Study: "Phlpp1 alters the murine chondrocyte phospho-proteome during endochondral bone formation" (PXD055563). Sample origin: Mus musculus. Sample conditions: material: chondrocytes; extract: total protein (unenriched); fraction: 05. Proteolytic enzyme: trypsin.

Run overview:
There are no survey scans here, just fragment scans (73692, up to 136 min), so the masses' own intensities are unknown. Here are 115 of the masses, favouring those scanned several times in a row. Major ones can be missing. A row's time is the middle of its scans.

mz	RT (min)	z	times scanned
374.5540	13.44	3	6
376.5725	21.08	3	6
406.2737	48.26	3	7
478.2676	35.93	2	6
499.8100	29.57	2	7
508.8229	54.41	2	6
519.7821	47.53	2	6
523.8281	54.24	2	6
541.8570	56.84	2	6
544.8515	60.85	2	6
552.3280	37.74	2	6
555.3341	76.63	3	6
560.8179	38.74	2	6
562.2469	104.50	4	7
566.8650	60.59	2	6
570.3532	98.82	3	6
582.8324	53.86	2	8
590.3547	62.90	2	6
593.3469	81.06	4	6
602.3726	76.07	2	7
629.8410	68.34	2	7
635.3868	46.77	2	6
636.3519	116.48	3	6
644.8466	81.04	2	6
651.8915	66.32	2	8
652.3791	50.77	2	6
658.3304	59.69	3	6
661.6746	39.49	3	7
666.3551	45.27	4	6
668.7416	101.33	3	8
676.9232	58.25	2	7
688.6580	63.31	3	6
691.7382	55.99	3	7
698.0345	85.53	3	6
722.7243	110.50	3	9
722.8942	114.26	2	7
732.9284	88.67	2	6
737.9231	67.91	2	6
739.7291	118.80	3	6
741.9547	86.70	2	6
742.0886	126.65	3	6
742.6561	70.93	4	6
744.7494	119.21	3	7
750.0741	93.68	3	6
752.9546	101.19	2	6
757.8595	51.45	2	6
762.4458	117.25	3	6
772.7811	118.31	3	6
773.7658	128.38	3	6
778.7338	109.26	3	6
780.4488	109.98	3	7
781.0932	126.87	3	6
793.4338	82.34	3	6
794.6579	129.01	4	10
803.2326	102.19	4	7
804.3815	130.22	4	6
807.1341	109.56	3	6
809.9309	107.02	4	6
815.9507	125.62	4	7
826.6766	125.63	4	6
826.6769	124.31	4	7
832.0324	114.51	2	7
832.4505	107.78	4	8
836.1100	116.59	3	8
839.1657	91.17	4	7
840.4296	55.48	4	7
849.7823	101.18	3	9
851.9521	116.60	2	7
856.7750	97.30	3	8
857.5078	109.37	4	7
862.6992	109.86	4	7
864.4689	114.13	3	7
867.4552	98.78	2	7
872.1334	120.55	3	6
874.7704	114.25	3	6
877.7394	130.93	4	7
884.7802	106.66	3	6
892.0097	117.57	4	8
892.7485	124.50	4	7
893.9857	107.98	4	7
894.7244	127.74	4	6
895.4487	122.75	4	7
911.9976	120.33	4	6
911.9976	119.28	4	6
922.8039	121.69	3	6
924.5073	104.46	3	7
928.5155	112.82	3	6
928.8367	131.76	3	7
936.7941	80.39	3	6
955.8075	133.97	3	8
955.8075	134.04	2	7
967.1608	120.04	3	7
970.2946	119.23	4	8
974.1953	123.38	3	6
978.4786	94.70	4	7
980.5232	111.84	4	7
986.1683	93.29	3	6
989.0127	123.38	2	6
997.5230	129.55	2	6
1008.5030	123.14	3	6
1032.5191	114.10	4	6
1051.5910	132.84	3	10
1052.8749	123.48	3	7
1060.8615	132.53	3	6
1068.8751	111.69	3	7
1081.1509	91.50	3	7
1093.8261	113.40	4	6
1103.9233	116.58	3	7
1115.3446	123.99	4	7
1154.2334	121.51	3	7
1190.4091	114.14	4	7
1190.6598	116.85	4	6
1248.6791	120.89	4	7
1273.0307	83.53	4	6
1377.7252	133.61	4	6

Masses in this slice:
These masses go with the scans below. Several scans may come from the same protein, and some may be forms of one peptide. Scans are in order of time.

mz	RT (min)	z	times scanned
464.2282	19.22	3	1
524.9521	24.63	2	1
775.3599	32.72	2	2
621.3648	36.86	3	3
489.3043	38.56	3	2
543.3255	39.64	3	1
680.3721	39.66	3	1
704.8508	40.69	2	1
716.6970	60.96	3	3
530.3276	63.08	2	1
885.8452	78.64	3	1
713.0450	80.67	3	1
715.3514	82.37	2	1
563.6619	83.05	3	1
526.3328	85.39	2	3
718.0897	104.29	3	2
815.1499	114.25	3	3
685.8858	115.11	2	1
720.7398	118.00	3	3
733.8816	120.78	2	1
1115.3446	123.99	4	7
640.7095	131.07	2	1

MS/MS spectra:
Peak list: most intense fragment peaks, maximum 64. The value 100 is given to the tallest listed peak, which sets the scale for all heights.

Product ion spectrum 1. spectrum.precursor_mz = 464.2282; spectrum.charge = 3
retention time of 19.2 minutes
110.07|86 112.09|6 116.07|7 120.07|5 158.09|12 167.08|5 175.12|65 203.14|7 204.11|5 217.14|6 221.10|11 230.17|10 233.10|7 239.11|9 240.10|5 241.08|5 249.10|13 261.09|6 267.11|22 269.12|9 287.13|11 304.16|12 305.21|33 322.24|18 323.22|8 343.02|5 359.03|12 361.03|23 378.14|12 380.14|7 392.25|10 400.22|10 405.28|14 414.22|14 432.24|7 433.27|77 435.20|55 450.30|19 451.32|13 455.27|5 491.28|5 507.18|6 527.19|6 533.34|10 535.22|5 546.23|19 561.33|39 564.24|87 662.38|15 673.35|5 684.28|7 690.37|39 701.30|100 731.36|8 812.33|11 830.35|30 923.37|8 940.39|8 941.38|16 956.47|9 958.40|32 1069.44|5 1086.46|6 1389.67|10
Hits: {"[+304.2071]-QQEHEMER": "99%"}
Assigned peaks:
y5	701.30
y4	564.24
imm H	110.07
b1	433.27
y1	175.12
y3	435.20
b2	561.33
b3	690.37
intact tag	305.21
y7	958.40
y6	830.35
int. EH	267.11
y4-H2O	546.23
y7-NH3	941.38
a3	662.38
b4++	414.22
a1	405.28
int. EH-H2O	249.10
y1-NH3	158.09
y2	304.16
y6-H2O	812.33
y2-NH3	287.13
a2	533.34
b5	956.47
int. EH-CO	239.11
y7-H2O	940.39
y5-NH3	684.28
int. EM-CO	233.10
int. EM	261.09
int. EHEM	527.19
imm R-NH3	112.09
b3-NH3	673.35

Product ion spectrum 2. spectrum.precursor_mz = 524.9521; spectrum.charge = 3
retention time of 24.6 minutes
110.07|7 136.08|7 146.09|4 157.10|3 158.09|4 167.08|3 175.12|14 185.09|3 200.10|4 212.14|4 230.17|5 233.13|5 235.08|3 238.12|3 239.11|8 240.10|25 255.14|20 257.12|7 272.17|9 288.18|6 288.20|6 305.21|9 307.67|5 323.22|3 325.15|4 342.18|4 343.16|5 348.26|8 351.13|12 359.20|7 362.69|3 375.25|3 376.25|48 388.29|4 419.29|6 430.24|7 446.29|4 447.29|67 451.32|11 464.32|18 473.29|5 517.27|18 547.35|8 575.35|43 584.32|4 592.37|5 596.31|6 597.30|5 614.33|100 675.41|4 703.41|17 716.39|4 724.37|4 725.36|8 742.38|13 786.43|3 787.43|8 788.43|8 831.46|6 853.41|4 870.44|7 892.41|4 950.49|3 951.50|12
Hits: {"[+304.2071]-AAQQQQPSASPR": "99%"}
Assigned peaks:
y6	614.33
b2	447.29
b1	376.25
b3	575.35
y2-NH3	255.14
y5	517.27
b4	703.41
y1	175.12
y7	742.38
y2	272.17
intact tag	305.21
y7-NH3	725.36
a3	547.35
a1	348.26
y3	359.20
y8	870.44
y4	430.24
int. QQ	257.12
y6-H2O	596.31
b5	831.46
a2	419.29
y6++	307.67
int. PSAS	343.16
y6-NH3	597.30
y3-NH3	342.18
y8-NH3	853.41
y1-NH3	158.09
y7-H2O	724.37
a4	675.41
int. AQ	200.10
y7-H2O++	362.69
int. PS	185.09
int. PS-H2O	167.08
int. PS-CO	157.10

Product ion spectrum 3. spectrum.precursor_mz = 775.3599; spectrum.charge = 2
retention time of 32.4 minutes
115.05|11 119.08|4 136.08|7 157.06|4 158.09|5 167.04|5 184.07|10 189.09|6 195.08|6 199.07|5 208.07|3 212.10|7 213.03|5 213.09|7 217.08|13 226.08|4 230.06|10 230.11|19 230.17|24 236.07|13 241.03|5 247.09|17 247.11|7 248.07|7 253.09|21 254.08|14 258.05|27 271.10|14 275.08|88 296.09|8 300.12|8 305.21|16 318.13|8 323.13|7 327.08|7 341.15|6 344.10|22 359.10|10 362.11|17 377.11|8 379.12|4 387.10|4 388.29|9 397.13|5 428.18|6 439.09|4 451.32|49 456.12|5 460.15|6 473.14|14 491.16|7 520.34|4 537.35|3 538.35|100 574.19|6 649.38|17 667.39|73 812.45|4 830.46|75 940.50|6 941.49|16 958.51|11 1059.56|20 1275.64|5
Hits: {"NC[+57.0215]SETQYESK[+304.2071]": "99%"}
Assigned peaks:
y2	538.35
b2	275.08
y4	830.46
y3	667.39
y1	451.32
b2-NH3	258.05
b3-H2O	344.10
y6	1059.56
int. TQ	230.11
y3-H2O	649.38
b3	362.11
a2	247.09
y5-NH3	941.49
intact tag	305.21
b4-H2O	473.14
int. SE	217.08
y5	958.51
int. C[+57.0215]SE-H2O	359.10
int. C[+57.0215]S-H2O	230.06
int. C[+57.0215]SE	377.11
int. SET-H2O	300.12
int. SET	318.13
int. TQ-H2O	212.10
imm Y	136.08
int. C[+57.0215]S	248.07
b4	491.16
b5-H2O	574.19
int. SE-CO	189.09
y5-H2O	940.50
y8	1275.64
int. SE-H2O	199.07
y2-H2O	520.34
y4-H2O	812.45

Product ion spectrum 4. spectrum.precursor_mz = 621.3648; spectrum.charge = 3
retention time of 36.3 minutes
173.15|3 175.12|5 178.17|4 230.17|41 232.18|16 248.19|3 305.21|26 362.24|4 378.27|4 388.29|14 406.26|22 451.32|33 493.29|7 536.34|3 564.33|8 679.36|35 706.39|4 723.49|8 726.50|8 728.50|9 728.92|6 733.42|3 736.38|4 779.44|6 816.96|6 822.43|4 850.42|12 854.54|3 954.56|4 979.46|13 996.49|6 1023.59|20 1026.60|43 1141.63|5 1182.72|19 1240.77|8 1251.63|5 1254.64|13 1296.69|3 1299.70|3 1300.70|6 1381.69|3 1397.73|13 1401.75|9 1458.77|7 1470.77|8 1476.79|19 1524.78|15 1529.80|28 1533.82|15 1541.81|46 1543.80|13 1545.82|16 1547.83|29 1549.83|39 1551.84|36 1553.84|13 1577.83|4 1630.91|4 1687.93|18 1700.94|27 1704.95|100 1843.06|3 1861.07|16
Hits: {"[+304.2071]-TSADGNEK[+304.2071]K[+304.2071]": "99%"}
Assigned peaks:
b4	679.36
y1	451.32
intact tag	305.21
b1	406.26
b7	979.46
b6	850.42
b3	564.33
b2	493.29
y8++	728.92
a1	378.27
b8++	706.39
b5	736.38
a6	822.43
a3	536.34

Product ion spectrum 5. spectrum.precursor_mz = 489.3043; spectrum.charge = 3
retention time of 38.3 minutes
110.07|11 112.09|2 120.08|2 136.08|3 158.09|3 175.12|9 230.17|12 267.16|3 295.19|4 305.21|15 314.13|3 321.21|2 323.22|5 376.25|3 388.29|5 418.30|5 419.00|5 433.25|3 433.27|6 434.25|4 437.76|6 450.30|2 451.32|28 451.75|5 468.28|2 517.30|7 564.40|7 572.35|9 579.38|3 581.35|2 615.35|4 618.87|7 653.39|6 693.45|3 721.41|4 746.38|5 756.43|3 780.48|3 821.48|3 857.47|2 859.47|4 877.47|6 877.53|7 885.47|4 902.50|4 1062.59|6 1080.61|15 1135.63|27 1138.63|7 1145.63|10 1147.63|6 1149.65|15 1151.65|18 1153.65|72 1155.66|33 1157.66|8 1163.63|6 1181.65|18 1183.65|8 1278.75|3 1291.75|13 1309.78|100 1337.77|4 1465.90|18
Hits: {"[+304.2071]-QRPSEIK[+304.2071]": "90%"}
Assigned peaks:
y1	451.32
p	1465.90
intact tag	305.21
b2-NH3	572.35
y2	564.40
y5	877.53
b1	433.27
b5++	451.75
b5-NH3	885.47
b2++	295.19
b5	902.50
y4	780.48
y3	693.45
b4-NH3	756.43
imm R-NH3	112.09

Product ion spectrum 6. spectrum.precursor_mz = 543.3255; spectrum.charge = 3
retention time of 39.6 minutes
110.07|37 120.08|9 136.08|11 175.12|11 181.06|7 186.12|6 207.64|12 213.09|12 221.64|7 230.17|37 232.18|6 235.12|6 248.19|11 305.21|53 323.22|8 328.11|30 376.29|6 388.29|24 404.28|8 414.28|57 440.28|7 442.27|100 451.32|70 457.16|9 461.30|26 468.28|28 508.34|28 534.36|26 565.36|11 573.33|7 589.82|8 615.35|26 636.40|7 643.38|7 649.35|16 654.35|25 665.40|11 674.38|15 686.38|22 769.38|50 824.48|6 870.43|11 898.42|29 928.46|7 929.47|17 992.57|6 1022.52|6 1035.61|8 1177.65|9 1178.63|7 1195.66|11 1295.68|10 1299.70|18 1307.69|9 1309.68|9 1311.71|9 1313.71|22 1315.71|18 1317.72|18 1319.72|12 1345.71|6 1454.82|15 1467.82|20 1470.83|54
Hits: {"[+304.2071]-RETISTANK[+304.2071]": "90%"}
Assigned peaks:
y1	451.32
intact tag	305.21
b3-NH3	674.38
y2	565.36
b8	1177.65
b2-NH3	573.33
y3	636.40
y5	824.48
b6	992.57

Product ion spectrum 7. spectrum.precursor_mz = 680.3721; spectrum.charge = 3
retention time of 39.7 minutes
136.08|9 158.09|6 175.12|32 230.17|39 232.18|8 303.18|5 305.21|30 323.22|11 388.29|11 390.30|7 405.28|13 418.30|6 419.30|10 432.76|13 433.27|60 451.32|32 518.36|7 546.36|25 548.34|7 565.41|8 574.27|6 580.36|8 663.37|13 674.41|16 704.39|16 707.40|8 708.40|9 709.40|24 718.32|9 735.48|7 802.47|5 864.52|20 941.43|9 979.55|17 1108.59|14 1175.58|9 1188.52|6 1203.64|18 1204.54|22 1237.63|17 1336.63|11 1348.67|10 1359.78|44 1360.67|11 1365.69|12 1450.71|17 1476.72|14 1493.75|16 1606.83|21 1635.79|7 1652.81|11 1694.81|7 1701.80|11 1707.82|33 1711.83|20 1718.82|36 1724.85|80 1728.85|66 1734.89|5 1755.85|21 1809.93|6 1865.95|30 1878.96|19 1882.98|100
Hits: {"[+304.2071]-QIQQEEDEK[+304.2071]QR": "99%"}
Assigned peaks:
b1	433.27
y1	175.12
intact tag	305.21
b2	546.36
y10	1606.83
y4	864.52
y5	979.55
y7	1237.63
y9	1493.75
b3	674.41
y9-NH3	1476.72
y6	1108.59
y4++	432.76
a1	405.28
y8	1365.69
y8-NH3	1348.67
b7	1175.58
y3	735.48
a2	518.36
y1-NH3	158.09
b4	802.47
y2	303.18

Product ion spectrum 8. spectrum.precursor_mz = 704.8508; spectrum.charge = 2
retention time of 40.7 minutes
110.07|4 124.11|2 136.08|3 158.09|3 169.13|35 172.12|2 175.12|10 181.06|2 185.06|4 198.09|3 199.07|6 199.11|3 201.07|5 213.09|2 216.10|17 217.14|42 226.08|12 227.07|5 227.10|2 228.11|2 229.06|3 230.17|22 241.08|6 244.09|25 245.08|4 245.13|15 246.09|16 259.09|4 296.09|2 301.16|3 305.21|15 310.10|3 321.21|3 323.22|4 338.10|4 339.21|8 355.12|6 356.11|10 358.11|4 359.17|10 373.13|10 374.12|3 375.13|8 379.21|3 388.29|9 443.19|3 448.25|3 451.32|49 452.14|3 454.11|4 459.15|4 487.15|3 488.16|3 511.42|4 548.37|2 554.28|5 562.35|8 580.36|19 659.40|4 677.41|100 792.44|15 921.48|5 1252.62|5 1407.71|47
Hits: {"IMNEEDPEK[+304.2071]": "99%"}
Assigned peaks:
y3	677.41
y1	451.32
a2	217.14
int. NE	244.09
y2	580.36
int. NE-CO	216.10
int. MN	246.09
b2	245.13
y4	792.44
intact tag	305.21
int. NE-H2O	226.08
b3	359.17
int. EED-H2O	356.11
int. NEE	373.13
int. MNE	375.13
y2-H2O	562.35
int. NEE-H2O	355.12
int. EE-H2O	241.08
y5	921.48
int. ED-H2O	227.07
int. ED	245.08
y3-H2O	659.40
int. EE	259.09
int. EED	374.12
int. NEED	488.16
int. PE-CO	199.11
int. DP	213.09
int. PE	227.10

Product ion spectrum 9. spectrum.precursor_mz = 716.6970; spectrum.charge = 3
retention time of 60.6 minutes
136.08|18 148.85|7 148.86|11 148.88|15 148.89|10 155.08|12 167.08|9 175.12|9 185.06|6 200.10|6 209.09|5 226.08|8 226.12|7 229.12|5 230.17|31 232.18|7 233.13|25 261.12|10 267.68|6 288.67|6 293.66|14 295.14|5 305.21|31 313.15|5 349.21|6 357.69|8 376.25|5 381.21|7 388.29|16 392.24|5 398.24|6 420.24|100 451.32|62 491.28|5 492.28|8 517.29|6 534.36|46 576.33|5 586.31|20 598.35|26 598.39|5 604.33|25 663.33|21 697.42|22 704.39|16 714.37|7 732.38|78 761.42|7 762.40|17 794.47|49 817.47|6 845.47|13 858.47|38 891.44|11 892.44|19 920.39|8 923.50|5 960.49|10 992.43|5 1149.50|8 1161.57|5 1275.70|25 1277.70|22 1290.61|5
Hits: {"[+304.2071]-DPSQIDSNEPYM[+15.9949]K[+304.2071]": "99%"}
Assigned peaks:
b1	420.24
b4	732.38
y1	451.32
y4-CH4SO	794.47
y2-CH4SO	534.36
y4	858.47
intact tag	305.21
y2	598.35
b3	604.33
int. PY-CO	233.13
y3-CH4SO	697.42
b3-H2O	586.31
imm Y	136.08
a4	704.39
b5	845.47
int. PY	261.12
b6	960.49
b4-H2O	714.37
y3	761.42
y3++	381.21
a5	817.47
y3-CH4SO++	349.21
b2	517.29
b9	1290.61
a3	576.33
int. ID	229.12
a1	392.24
int. PSQ-H2O	295.14
int. PSQ	313.15
b8	1161.57

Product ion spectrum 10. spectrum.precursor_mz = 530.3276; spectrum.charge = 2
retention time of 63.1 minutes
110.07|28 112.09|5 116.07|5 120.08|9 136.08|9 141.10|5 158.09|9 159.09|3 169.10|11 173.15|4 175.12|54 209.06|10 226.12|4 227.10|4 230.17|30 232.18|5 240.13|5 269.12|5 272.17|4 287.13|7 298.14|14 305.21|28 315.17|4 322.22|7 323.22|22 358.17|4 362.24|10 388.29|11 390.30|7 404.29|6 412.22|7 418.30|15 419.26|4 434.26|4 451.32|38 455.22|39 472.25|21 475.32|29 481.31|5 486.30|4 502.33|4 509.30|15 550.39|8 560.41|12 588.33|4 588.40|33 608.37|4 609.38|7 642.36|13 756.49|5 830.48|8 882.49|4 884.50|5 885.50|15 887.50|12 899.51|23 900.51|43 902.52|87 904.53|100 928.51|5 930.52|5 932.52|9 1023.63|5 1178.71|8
Hits: {"[+304.2071]-IGIPAER": "95%"}
Assigned peaks:
y1	175.12
y4-NH3	455.22
b3	588.40
b2	475.32
intact tag	305.21
y4	472.25
b1	418.30
int. PAE	298.14
y6	642.36
a3	560.41
y1-NH3	158.09
y2-NH3	287.13
a1	390.30
imm R-NH3	112.09
b5	756.49
y3-NH3	358.17

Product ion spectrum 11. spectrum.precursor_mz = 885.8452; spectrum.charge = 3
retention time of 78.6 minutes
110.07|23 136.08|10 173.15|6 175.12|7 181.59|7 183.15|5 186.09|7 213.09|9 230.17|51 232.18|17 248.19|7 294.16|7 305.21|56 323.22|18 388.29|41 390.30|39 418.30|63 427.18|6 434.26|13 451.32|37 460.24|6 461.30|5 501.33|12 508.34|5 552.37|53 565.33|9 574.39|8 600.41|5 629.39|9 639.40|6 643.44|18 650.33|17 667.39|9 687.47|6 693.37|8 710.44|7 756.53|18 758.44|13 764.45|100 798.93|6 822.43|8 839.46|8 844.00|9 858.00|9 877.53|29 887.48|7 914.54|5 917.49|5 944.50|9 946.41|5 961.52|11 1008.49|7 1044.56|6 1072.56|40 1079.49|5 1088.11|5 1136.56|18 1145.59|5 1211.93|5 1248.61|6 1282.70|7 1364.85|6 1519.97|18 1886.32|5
Hits: {"[+304.2071]-IM[+15.9949]QEEGQPLK[+304.2071]LPDTK[+304.2071]": "99%"}
Assigned peaks:
y4	764.45
b1	418.30
intact tag	305.21
y2	552.37
b7-CH4SO	1072.56
a1	390.30
y1	451.32
y5	877.53
int. PLK[+304.2071]	643.44
int. PLK[+304.2071]L	756.53
y8	1519.97
b7	1136.56
b4-CH4SO	758.44
b2-CH4SO	501.33
b2	565.33
y3	667.39
b3-CH4SO	629.39
b6-CH4SO	944.50
b4	822.43
b6	1008.49
b5-CH4SO	887.48
b9-CH4SO	1282.70

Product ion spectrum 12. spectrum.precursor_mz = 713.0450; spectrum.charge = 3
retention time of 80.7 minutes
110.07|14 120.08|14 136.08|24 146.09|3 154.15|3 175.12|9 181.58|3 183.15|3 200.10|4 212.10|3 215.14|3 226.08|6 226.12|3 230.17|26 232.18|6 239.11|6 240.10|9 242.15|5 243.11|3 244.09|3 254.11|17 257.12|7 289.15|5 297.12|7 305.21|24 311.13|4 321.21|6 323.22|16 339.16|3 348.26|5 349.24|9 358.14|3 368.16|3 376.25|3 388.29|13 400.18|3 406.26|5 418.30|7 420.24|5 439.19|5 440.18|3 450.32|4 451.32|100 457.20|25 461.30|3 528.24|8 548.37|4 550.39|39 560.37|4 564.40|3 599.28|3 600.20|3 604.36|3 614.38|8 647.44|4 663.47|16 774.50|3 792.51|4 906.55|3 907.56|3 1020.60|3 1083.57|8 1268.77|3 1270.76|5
Hits: {"[+42.0106]-TQQGAALQNYNNELVK[+304.2071]": "99%"}
Assigned peaks:
y1	451.32
y2	550.39
b4	457.20
imm Y	136.08
intact tag	305.21
b2-H2O	254.11
y3	663.47
b5	528.24
int. QQ	257.12
int. NE-H2O	226.08
b4-H2O	439.19
int. LQ	242.15
int. GAA	200.10
y4	792.51
int. NNE	358.14
b6	599.28
int. QN	243.11
b3	400.18
b4-NH3	440.18
int. NE	244.09
y6	1020.60
y4-H2O	774.50
y5	906.55

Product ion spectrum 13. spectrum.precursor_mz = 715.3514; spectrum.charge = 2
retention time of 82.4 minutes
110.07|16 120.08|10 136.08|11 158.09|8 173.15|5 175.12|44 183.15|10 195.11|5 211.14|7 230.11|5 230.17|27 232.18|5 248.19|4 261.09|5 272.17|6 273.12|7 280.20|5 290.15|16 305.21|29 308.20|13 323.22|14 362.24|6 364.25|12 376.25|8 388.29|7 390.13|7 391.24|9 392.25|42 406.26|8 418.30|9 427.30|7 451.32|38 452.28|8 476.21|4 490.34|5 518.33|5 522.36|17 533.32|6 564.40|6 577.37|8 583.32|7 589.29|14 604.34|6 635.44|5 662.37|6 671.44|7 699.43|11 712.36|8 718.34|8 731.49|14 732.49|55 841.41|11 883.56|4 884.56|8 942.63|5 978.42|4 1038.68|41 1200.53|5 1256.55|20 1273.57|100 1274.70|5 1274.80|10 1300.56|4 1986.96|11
Hits: {"[+304.2071]-FMEELGEDR": "99%"}
Assigned peaks:
y1	175.12
intact tag	305.21
y2	290.15
y5	589.29
b4	841.41
imm F	120.08
b3	712.36
b1	452.28
y6	718.34
y1-NH3	158.09
y2-NH3	273.12
b2	583.32
y4	476.21
y8	978.42
Another precursor seems to contribute: [+304.2071]-SPPIPLAK[+304.2071] [z=2] - y1 451.32, y2 522.36, y3 635.44, b4 699.43, y4 732.49, y6 942.63

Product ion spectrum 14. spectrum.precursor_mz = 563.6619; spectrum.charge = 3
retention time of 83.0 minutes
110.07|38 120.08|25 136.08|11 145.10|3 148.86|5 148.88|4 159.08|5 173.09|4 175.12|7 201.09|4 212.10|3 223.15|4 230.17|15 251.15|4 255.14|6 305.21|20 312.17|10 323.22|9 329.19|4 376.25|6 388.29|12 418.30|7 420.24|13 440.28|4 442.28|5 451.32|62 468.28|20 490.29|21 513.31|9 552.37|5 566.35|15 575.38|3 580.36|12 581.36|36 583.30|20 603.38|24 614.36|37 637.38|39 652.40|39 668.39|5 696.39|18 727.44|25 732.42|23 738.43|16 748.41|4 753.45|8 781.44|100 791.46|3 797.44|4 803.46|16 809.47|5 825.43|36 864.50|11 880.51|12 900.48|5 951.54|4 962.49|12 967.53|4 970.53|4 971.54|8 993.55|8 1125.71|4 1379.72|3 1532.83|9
Hits: {"[+304.2071]-YLAEVATGEK[+304.2071]": "99%"}
Assigned peaks:
b4	781.44
y1	451.32
y3	637.38
b3	652.40
b2	581.36
b1	468.28
intact tag	305.21
y4	738.43
y2	580.36
b5	880.51
imm Y	136.08
a4	753.45
y5	809.47
b6	951.54
a1	440.28
y5-H2O	791.46

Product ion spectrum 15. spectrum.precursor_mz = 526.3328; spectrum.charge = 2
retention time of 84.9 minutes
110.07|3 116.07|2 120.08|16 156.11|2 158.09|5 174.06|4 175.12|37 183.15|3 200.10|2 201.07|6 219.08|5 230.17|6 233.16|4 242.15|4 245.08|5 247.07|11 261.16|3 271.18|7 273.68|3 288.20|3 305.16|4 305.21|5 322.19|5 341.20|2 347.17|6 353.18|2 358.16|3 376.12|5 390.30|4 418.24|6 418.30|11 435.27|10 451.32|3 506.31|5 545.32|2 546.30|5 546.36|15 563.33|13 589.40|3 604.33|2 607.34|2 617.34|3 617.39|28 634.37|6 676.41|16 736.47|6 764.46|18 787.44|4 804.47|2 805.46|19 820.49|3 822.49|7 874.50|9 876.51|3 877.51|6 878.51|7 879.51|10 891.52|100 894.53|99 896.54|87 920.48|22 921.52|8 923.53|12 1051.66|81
Hits: {"[+304.2071]-ALGALFR": "99%"}
Assigned peaks:
p	1051.66
y1	175.12
b4	617.39
imm F	120.08
y6	676.41
b3	546.36
y5	563.33
y3	435.27
y3-NH3	418.24
y1-NH3	158.09
y4	506.31
y2	322.19
intact tag	305.21
y5-NH3	546.30
y2-NH3	305.16
int. LGA	242.15
a4	589.40

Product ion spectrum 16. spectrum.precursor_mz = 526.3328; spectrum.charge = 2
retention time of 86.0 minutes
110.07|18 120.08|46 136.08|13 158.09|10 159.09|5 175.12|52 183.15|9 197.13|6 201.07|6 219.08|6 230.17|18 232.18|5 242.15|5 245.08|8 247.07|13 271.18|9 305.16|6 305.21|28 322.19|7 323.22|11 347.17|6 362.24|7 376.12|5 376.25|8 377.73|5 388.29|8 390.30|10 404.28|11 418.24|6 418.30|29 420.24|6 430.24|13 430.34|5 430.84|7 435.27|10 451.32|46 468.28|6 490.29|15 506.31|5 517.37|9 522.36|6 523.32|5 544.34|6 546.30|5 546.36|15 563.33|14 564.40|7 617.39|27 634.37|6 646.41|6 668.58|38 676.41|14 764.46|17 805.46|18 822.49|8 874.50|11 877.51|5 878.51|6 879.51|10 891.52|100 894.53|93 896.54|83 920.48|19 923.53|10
Same precursor as scan 15. Recurring here: that scan's b3, b4, y1, y2, y3, y4, y5 and y6.
Hits: {"[+304.2071]-ALGALFR": "99%"}
Assigned peaks:
y1	175.12
imm F	120.08
intact tag	305.21
b4	617.39
b3	546.36
y5	563.33
y6	676.41
y3	435.27
y1-NH3	158.09
b1	376.25
y2	322.19
y3-NH3	418.24
y2-NH3	305.16
y4	506.31
y5-NH3	546.30
int. LGA	242.15

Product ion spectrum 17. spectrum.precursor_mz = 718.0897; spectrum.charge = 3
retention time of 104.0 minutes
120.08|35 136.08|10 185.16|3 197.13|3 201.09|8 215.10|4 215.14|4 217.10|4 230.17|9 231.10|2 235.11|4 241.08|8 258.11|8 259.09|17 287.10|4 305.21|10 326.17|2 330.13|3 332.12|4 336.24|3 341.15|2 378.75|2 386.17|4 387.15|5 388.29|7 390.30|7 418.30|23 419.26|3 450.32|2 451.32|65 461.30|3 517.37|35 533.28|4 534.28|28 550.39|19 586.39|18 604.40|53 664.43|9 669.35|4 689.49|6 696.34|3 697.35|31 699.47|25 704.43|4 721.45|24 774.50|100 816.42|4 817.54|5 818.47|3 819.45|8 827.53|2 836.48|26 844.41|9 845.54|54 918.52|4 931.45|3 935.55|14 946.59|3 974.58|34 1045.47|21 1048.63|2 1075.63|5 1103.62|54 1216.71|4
Hits: unassigned

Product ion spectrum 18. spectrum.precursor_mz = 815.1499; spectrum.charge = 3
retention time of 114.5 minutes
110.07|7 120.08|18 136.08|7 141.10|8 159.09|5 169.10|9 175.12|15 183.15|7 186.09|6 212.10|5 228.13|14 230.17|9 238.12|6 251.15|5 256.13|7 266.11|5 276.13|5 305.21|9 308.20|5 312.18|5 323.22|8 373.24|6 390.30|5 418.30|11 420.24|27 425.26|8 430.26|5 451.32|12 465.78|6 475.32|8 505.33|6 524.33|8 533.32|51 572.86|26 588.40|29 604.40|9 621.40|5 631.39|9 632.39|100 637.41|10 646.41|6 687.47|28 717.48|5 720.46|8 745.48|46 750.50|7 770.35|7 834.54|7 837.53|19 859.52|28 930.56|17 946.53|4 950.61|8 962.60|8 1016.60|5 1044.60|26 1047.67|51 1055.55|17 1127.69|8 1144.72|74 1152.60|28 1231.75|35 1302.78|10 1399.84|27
Hits: {"[+304.2071]-DIVINANPASPPLSLLVLHR": "99%"}
Assigned peaks:
b3	632.39
y10	1144.72
b2	533.32
y9	1047.67
b4	745.48
y11	1231.75
b5	859.52
b1	420.24
y13	1399.84
b7	1044.60
y10++	572.86
y7	837.53
b6	930.56
y1	175.12
int. IN	228.13
y5	637.41
y12	1302.78
intact tag	305.21
a3	604.40
int. PA	169.10
y4	524.33
y8	950.61
int. PA-CO	141.10
y3	425.26
y10-NH3	1127.69
imm H	110.07
int. PAS	256.13
y6	750.50
a2	505.33
int. PAS-H2O	238.12
int. NA	186.09
y2	312.18
a7	1016.60
int. NP	212.10
a4	717.48
int. PPL	308.20
int. PPLSLL	621.40

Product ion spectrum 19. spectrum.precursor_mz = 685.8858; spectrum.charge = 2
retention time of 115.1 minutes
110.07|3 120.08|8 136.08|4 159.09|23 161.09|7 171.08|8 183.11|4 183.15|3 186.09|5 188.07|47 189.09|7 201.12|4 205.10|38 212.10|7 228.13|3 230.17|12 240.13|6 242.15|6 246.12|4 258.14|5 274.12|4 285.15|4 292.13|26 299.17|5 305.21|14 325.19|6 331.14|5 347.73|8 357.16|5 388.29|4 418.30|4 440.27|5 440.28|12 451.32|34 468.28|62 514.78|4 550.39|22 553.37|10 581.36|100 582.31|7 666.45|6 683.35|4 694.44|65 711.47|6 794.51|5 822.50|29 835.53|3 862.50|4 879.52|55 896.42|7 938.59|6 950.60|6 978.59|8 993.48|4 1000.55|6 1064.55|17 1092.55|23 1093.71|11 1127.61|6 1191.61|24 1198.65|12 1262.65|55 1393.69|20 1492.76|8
Hits: {"[+304.2071]-YILQGVTSW": "99%"}
Assigned peaks:
b2	581.36
b3	694.44
b1	468.28
b5	879.52
y1	205.10
b4	822.50
y2	292.13
imm W	159.09
intact tag	305.21
a1	440.28
a2	553.37
b6	978.59
int. TS-H2O	171.08
int. TS	189.09
int. TS-CO	161.09
int. GVT-H2O	240.13
a6	950.60
a3	666.45
int. LQ	242.15
int. GVT	258.14
int. QG	186.09
a4	794.51
int. LQG	299.17
imm Y	136.08
y2-H2O	274.12
int. QGV	285.15
int. VT	201.12
b5-NH3	862.50
int. VT-H2O	183.11

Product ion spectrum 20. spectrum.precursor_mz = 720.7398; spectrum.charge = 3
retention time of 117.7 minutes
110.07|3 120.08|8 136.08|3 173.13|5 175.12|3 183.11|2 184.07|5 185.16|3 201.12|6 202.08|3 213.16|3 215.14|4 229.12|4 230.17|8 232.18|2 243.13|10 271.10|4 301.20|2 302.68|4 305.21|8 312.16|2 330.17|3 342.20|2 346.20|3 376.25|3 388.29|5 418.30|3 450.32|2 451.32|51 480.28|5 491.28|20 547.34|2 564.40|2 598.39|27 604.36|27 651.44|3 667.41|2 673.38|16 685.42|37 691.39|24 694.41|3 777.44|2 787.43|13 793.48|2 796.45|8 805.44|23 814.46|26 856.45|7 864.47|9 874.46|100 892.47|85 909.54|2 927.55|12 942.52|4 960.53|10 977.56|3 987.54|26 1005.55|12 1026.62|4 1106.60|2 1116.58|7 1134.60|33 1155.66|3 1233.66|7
Hits: {"[+304.2071]-ADLSNSIEVLESFK[+304.2071]": "99%"}
Assigned peaks:
b6-H2O	874.46
b6	892.47
y1	451.32
y3	685.42
b8	1134.60
y2	598.39
b3	604.36
y4	814.46
b7-H2O	987.54
b4	691.39
b5	805.44
b2	491.28
b4-H2O	673.38
b5-H2O	787.43
b7	1005.55
y5	927.55
int. IE	243.13
a6	864.47
intact tag	305.21
imm F	120.08
y4-H2O	796.45
b9	1233.66
b8-H2O	1116.58
int. LS	201.12
int. SN-H2O	184.07
int. LS-CO	173.13
int. IE-CO	215.14
y6	1026.62
int. DL	229.12
b1	376.25
int. SIE	330.17
a7	977.56
int. VL-CO	185.16
int. VL	213.16
int. SN	202.08
y7	1155.66
int. IEV	342.20
a5	777.44
int. LS-H2O	183.11
y3-H2O	667.41
a8	1106.60
y5-H2O	909.54
int. SIE-H2O	312.16

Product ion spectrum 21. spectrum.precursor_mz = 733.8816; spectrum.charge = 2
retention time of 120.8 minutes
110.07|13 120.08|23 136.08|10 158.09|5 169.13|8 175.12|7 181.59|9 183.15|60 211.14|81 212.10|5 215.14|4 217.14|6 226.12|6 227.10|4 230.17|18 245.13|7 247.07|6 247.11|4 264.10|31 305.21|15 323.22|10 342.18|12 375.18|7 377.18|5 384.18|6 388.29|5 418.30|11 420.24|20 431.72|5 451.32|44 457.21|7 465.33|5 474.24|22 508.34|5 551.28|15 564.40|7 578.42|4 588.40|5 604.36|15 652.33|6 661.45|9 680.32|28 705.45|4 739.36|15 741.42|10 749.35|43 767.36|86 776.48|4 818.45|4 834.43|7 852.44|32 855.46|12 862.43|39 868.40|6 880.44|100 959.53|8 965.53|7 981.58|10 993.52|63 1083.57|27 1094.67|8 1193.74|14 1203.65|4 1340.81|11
Hits: {"[+304.2071]-DMESLLPLMN": "99%"}
Assigned peaks:
b5	880.44
b4	767.36
int. LP	211.14
b6	993.52
int. LP-CO	183.15
b4-H2O	749.35
b5-H2O	862.43
a5	852.44
y2	264.10
b3	680.32
y4	474.24
b1	420.24
intact tag	305.21
b2	551.28
a4	739.36
int. PLM	342.18
a6	965.53
int. LM	245.13
y4-NH3	457.21
y2-NH3	247.07
int. LM-CO	217.14
a3	652.33
y3	377.18
b8	1203.65

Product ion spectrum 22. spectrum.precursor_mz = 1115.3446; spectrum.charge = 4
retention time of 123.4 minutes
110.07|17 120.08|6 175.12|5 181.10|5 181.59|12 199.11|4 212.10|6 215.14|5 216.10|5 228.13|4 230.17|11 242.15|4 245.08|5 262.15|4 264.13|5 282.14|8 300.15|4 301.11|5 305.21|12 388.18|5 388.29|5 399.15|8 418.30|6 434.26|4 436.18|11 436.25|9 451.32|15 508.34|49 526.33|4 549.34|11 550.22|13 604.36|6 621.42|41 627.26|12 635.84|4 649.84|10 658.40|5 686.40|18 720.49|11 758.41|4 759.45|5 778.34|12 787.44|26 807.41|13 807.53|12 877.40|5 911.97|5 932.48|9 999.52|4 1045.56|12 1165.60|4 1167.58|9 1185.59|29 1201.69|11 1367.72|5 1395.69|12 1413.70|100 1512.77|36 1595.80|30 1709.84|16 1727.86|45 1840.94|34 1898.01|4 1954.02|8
Hits: {"[+304.2071]-MIHTPDADLDVTNILQADEPTTLATNTLDLNSVLGK[+304.2071]": "99%"}
Assigned peaks:
b10	1413.70
y2	508.34
b13	1727.86
y3	621.42
b11	1512.77
b14	1840.94
b12-H2O	1595.80
b8	1185.59
b4	787.44
b3	686.40
imm H	110.07
b13-H2O	1709.84
y1	451.32
b12++	807.41
int. PDADLD	627.26
b10-H2O	1395.69
y5	807.53
intact tag	305.21
b2	549.34
y4	720.49
b9++	649.84
b1	436.25
b8-H2O	1167.58
int. PDAD	399.15
b15	1954.02
int. ATNT	388.18
int. TN	216.10
a3	658.40
a4	759.45
int. TP-H2O	181.10
int. TL	215.14
b14-H2O++	911.97
int. DE	245.08
int. NI	228.13
b6	999.52
int. LQ	242.15
int. TP	199.11
int. ADL	300.15

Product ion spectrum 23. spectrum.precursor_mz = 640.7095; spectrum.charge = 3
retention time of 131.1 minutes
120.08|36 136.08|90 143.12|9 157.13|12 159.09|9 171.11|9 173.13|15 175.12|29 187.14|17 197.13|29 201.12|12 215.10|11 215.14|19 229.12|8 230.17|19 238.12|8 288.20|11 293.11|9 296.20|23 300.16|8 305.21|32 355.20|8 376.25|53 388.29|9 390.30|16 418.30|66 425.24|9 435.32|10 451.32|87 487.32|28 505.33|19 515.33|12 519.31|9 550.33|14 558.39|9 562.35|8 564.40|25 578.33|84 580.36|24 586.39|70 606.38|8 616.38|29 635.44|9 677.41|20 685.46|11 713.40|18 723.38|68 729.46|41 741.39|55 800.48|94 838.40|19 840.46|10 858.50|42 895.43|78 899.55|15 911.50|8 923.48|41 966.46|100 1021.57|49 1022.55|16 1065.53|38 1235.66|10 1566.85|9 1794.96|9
Hits: {"[+304.2071]-APLVDVYELTNLLR": "99%"}
Assigned peaks:
b5	800.48
imm Y	136.08
b3	586.39
b1	376.25
y8	1021.57
y7	858.50
y6	729.46
intact tag	305.21
y5	616.38
y1	175.12
b6	899.55
y4	515.33
y2	288.20
b4	685.46
y10	1235.66
int. PLVD	425.24
a3	558.39

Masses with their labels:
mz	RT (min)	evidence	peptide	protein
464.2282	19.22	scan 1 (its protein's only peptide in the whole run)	[+304.2071]-QQEHEMER	Mrpl40 (rests on one peptide)
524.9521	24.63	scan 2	[+304.2071]-AAQQQQPSASPR	Pbrm1
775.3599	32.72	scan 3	NC[+57.0215]SETQYESK[+304.2071]	Ywhag
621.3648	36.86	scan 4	[+304.2071]-TSADGNEK[+304.2071]K[+304.2071]	Ywhag
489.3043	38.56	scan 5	[+304.2071]-QRPSEIK[+304.2071]	KRT16 of Homo sapiens (or a close relative), a contaminant
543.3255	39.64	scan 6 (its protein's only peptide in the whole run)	[+304.2071]-RETISTANK[+304.2071]	Spc25 (rests on one peptide)
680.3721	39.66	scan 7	[+304.2071]-QIQQEEDEK[+304.2071]QR	Ssna1
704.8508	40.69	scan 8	IMNEEDPEK[+304.2071]	Ccdc47
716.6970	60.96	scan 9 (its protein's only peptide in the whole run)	[+304.2071]-DPSQIDSNEPYM[+15.9949]K[+304.2071]	Eif3i (rests on one peptide)
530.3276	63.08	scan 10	[+304.2071]-IGIPAER	Ror2
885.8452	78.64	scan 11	[+304.2071]-IM[+15.9949]QEEGQPLK[+304.2071]LPDTK[+304.2071]	Ccdc47
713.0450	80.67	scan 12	[+42.0106]-TQQGAALQNYNNELVK[+304.2071]	Ssna1
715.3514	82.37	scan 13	[+304.2071]-FMEELGEDR	Ror2
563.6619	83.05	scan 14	[+304.2071]-YLAEVATGEK[+304.2071]	Ywhag
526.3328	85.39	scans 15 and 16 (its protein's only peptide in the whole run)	[+304.2071]-ALGALFR	Mei1 (rests on one peptide)
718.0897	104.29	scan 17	no label	-
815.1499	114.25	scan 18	[+304.2071]-DIVINANPASPPLSLLVLHR	Aimp2
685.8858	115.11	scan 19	[+304.2071]-YILQGVTSW	Plg
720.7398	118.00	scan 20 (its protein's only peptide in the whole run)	[+304.2071]-ADLSNSIEVLESFK[+304.2071]	Ints10 (rests on one peptide)
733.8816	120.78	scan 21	[+304.2071]-DMESLLPLMN	Ccdc47
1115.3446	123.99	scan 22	[+304.2071]-MIHTPDADLDVTNILQADEPTTLATNTLDLNSVLGK[+304.2071]	Aimp2
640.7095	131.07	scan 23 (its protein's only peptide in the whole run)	[+304.2071]-APLVDVYELTNLLR	Malt1 (rests on one peptide)

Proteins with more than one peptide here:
- Scans 3, 4 and 14: 3 peptides of 14-3-3 protein gamma (Ywhag, P61982). These scans cover residues 70-78, 111-120 and 133-142 of its 247 residues.
- Scans 7 and 12: 2 peptides of Microtubule nucleation factor SSNA1 (Ssna1, Q9JJ94). These scans cover residues 2-17 and 32-42 of its 119 residues.
- Scans 8, 11 and 21: 3 peptides of PAT complex subunit CCDC47 (Ccdc47, Q9D024). These scans cover residues 342-356, 375-384 and 444-452 of its 483 residues.
- Scans 10 and 13: 2 peptides of Tyrosine-protein kinase transmembrane receptor ROR2 (Ror2, Q9Z138). These scans cover residues 303-309 and 475-483 of its 944 residues.
- Scans 18 and 22: 2 peptides of Aminoacyl tRNA synthase complex-interacting multifunctional protein 2 (Aimp2, Q8R010). These scans cover residues 79-114 and 121-140 of its 320 residues.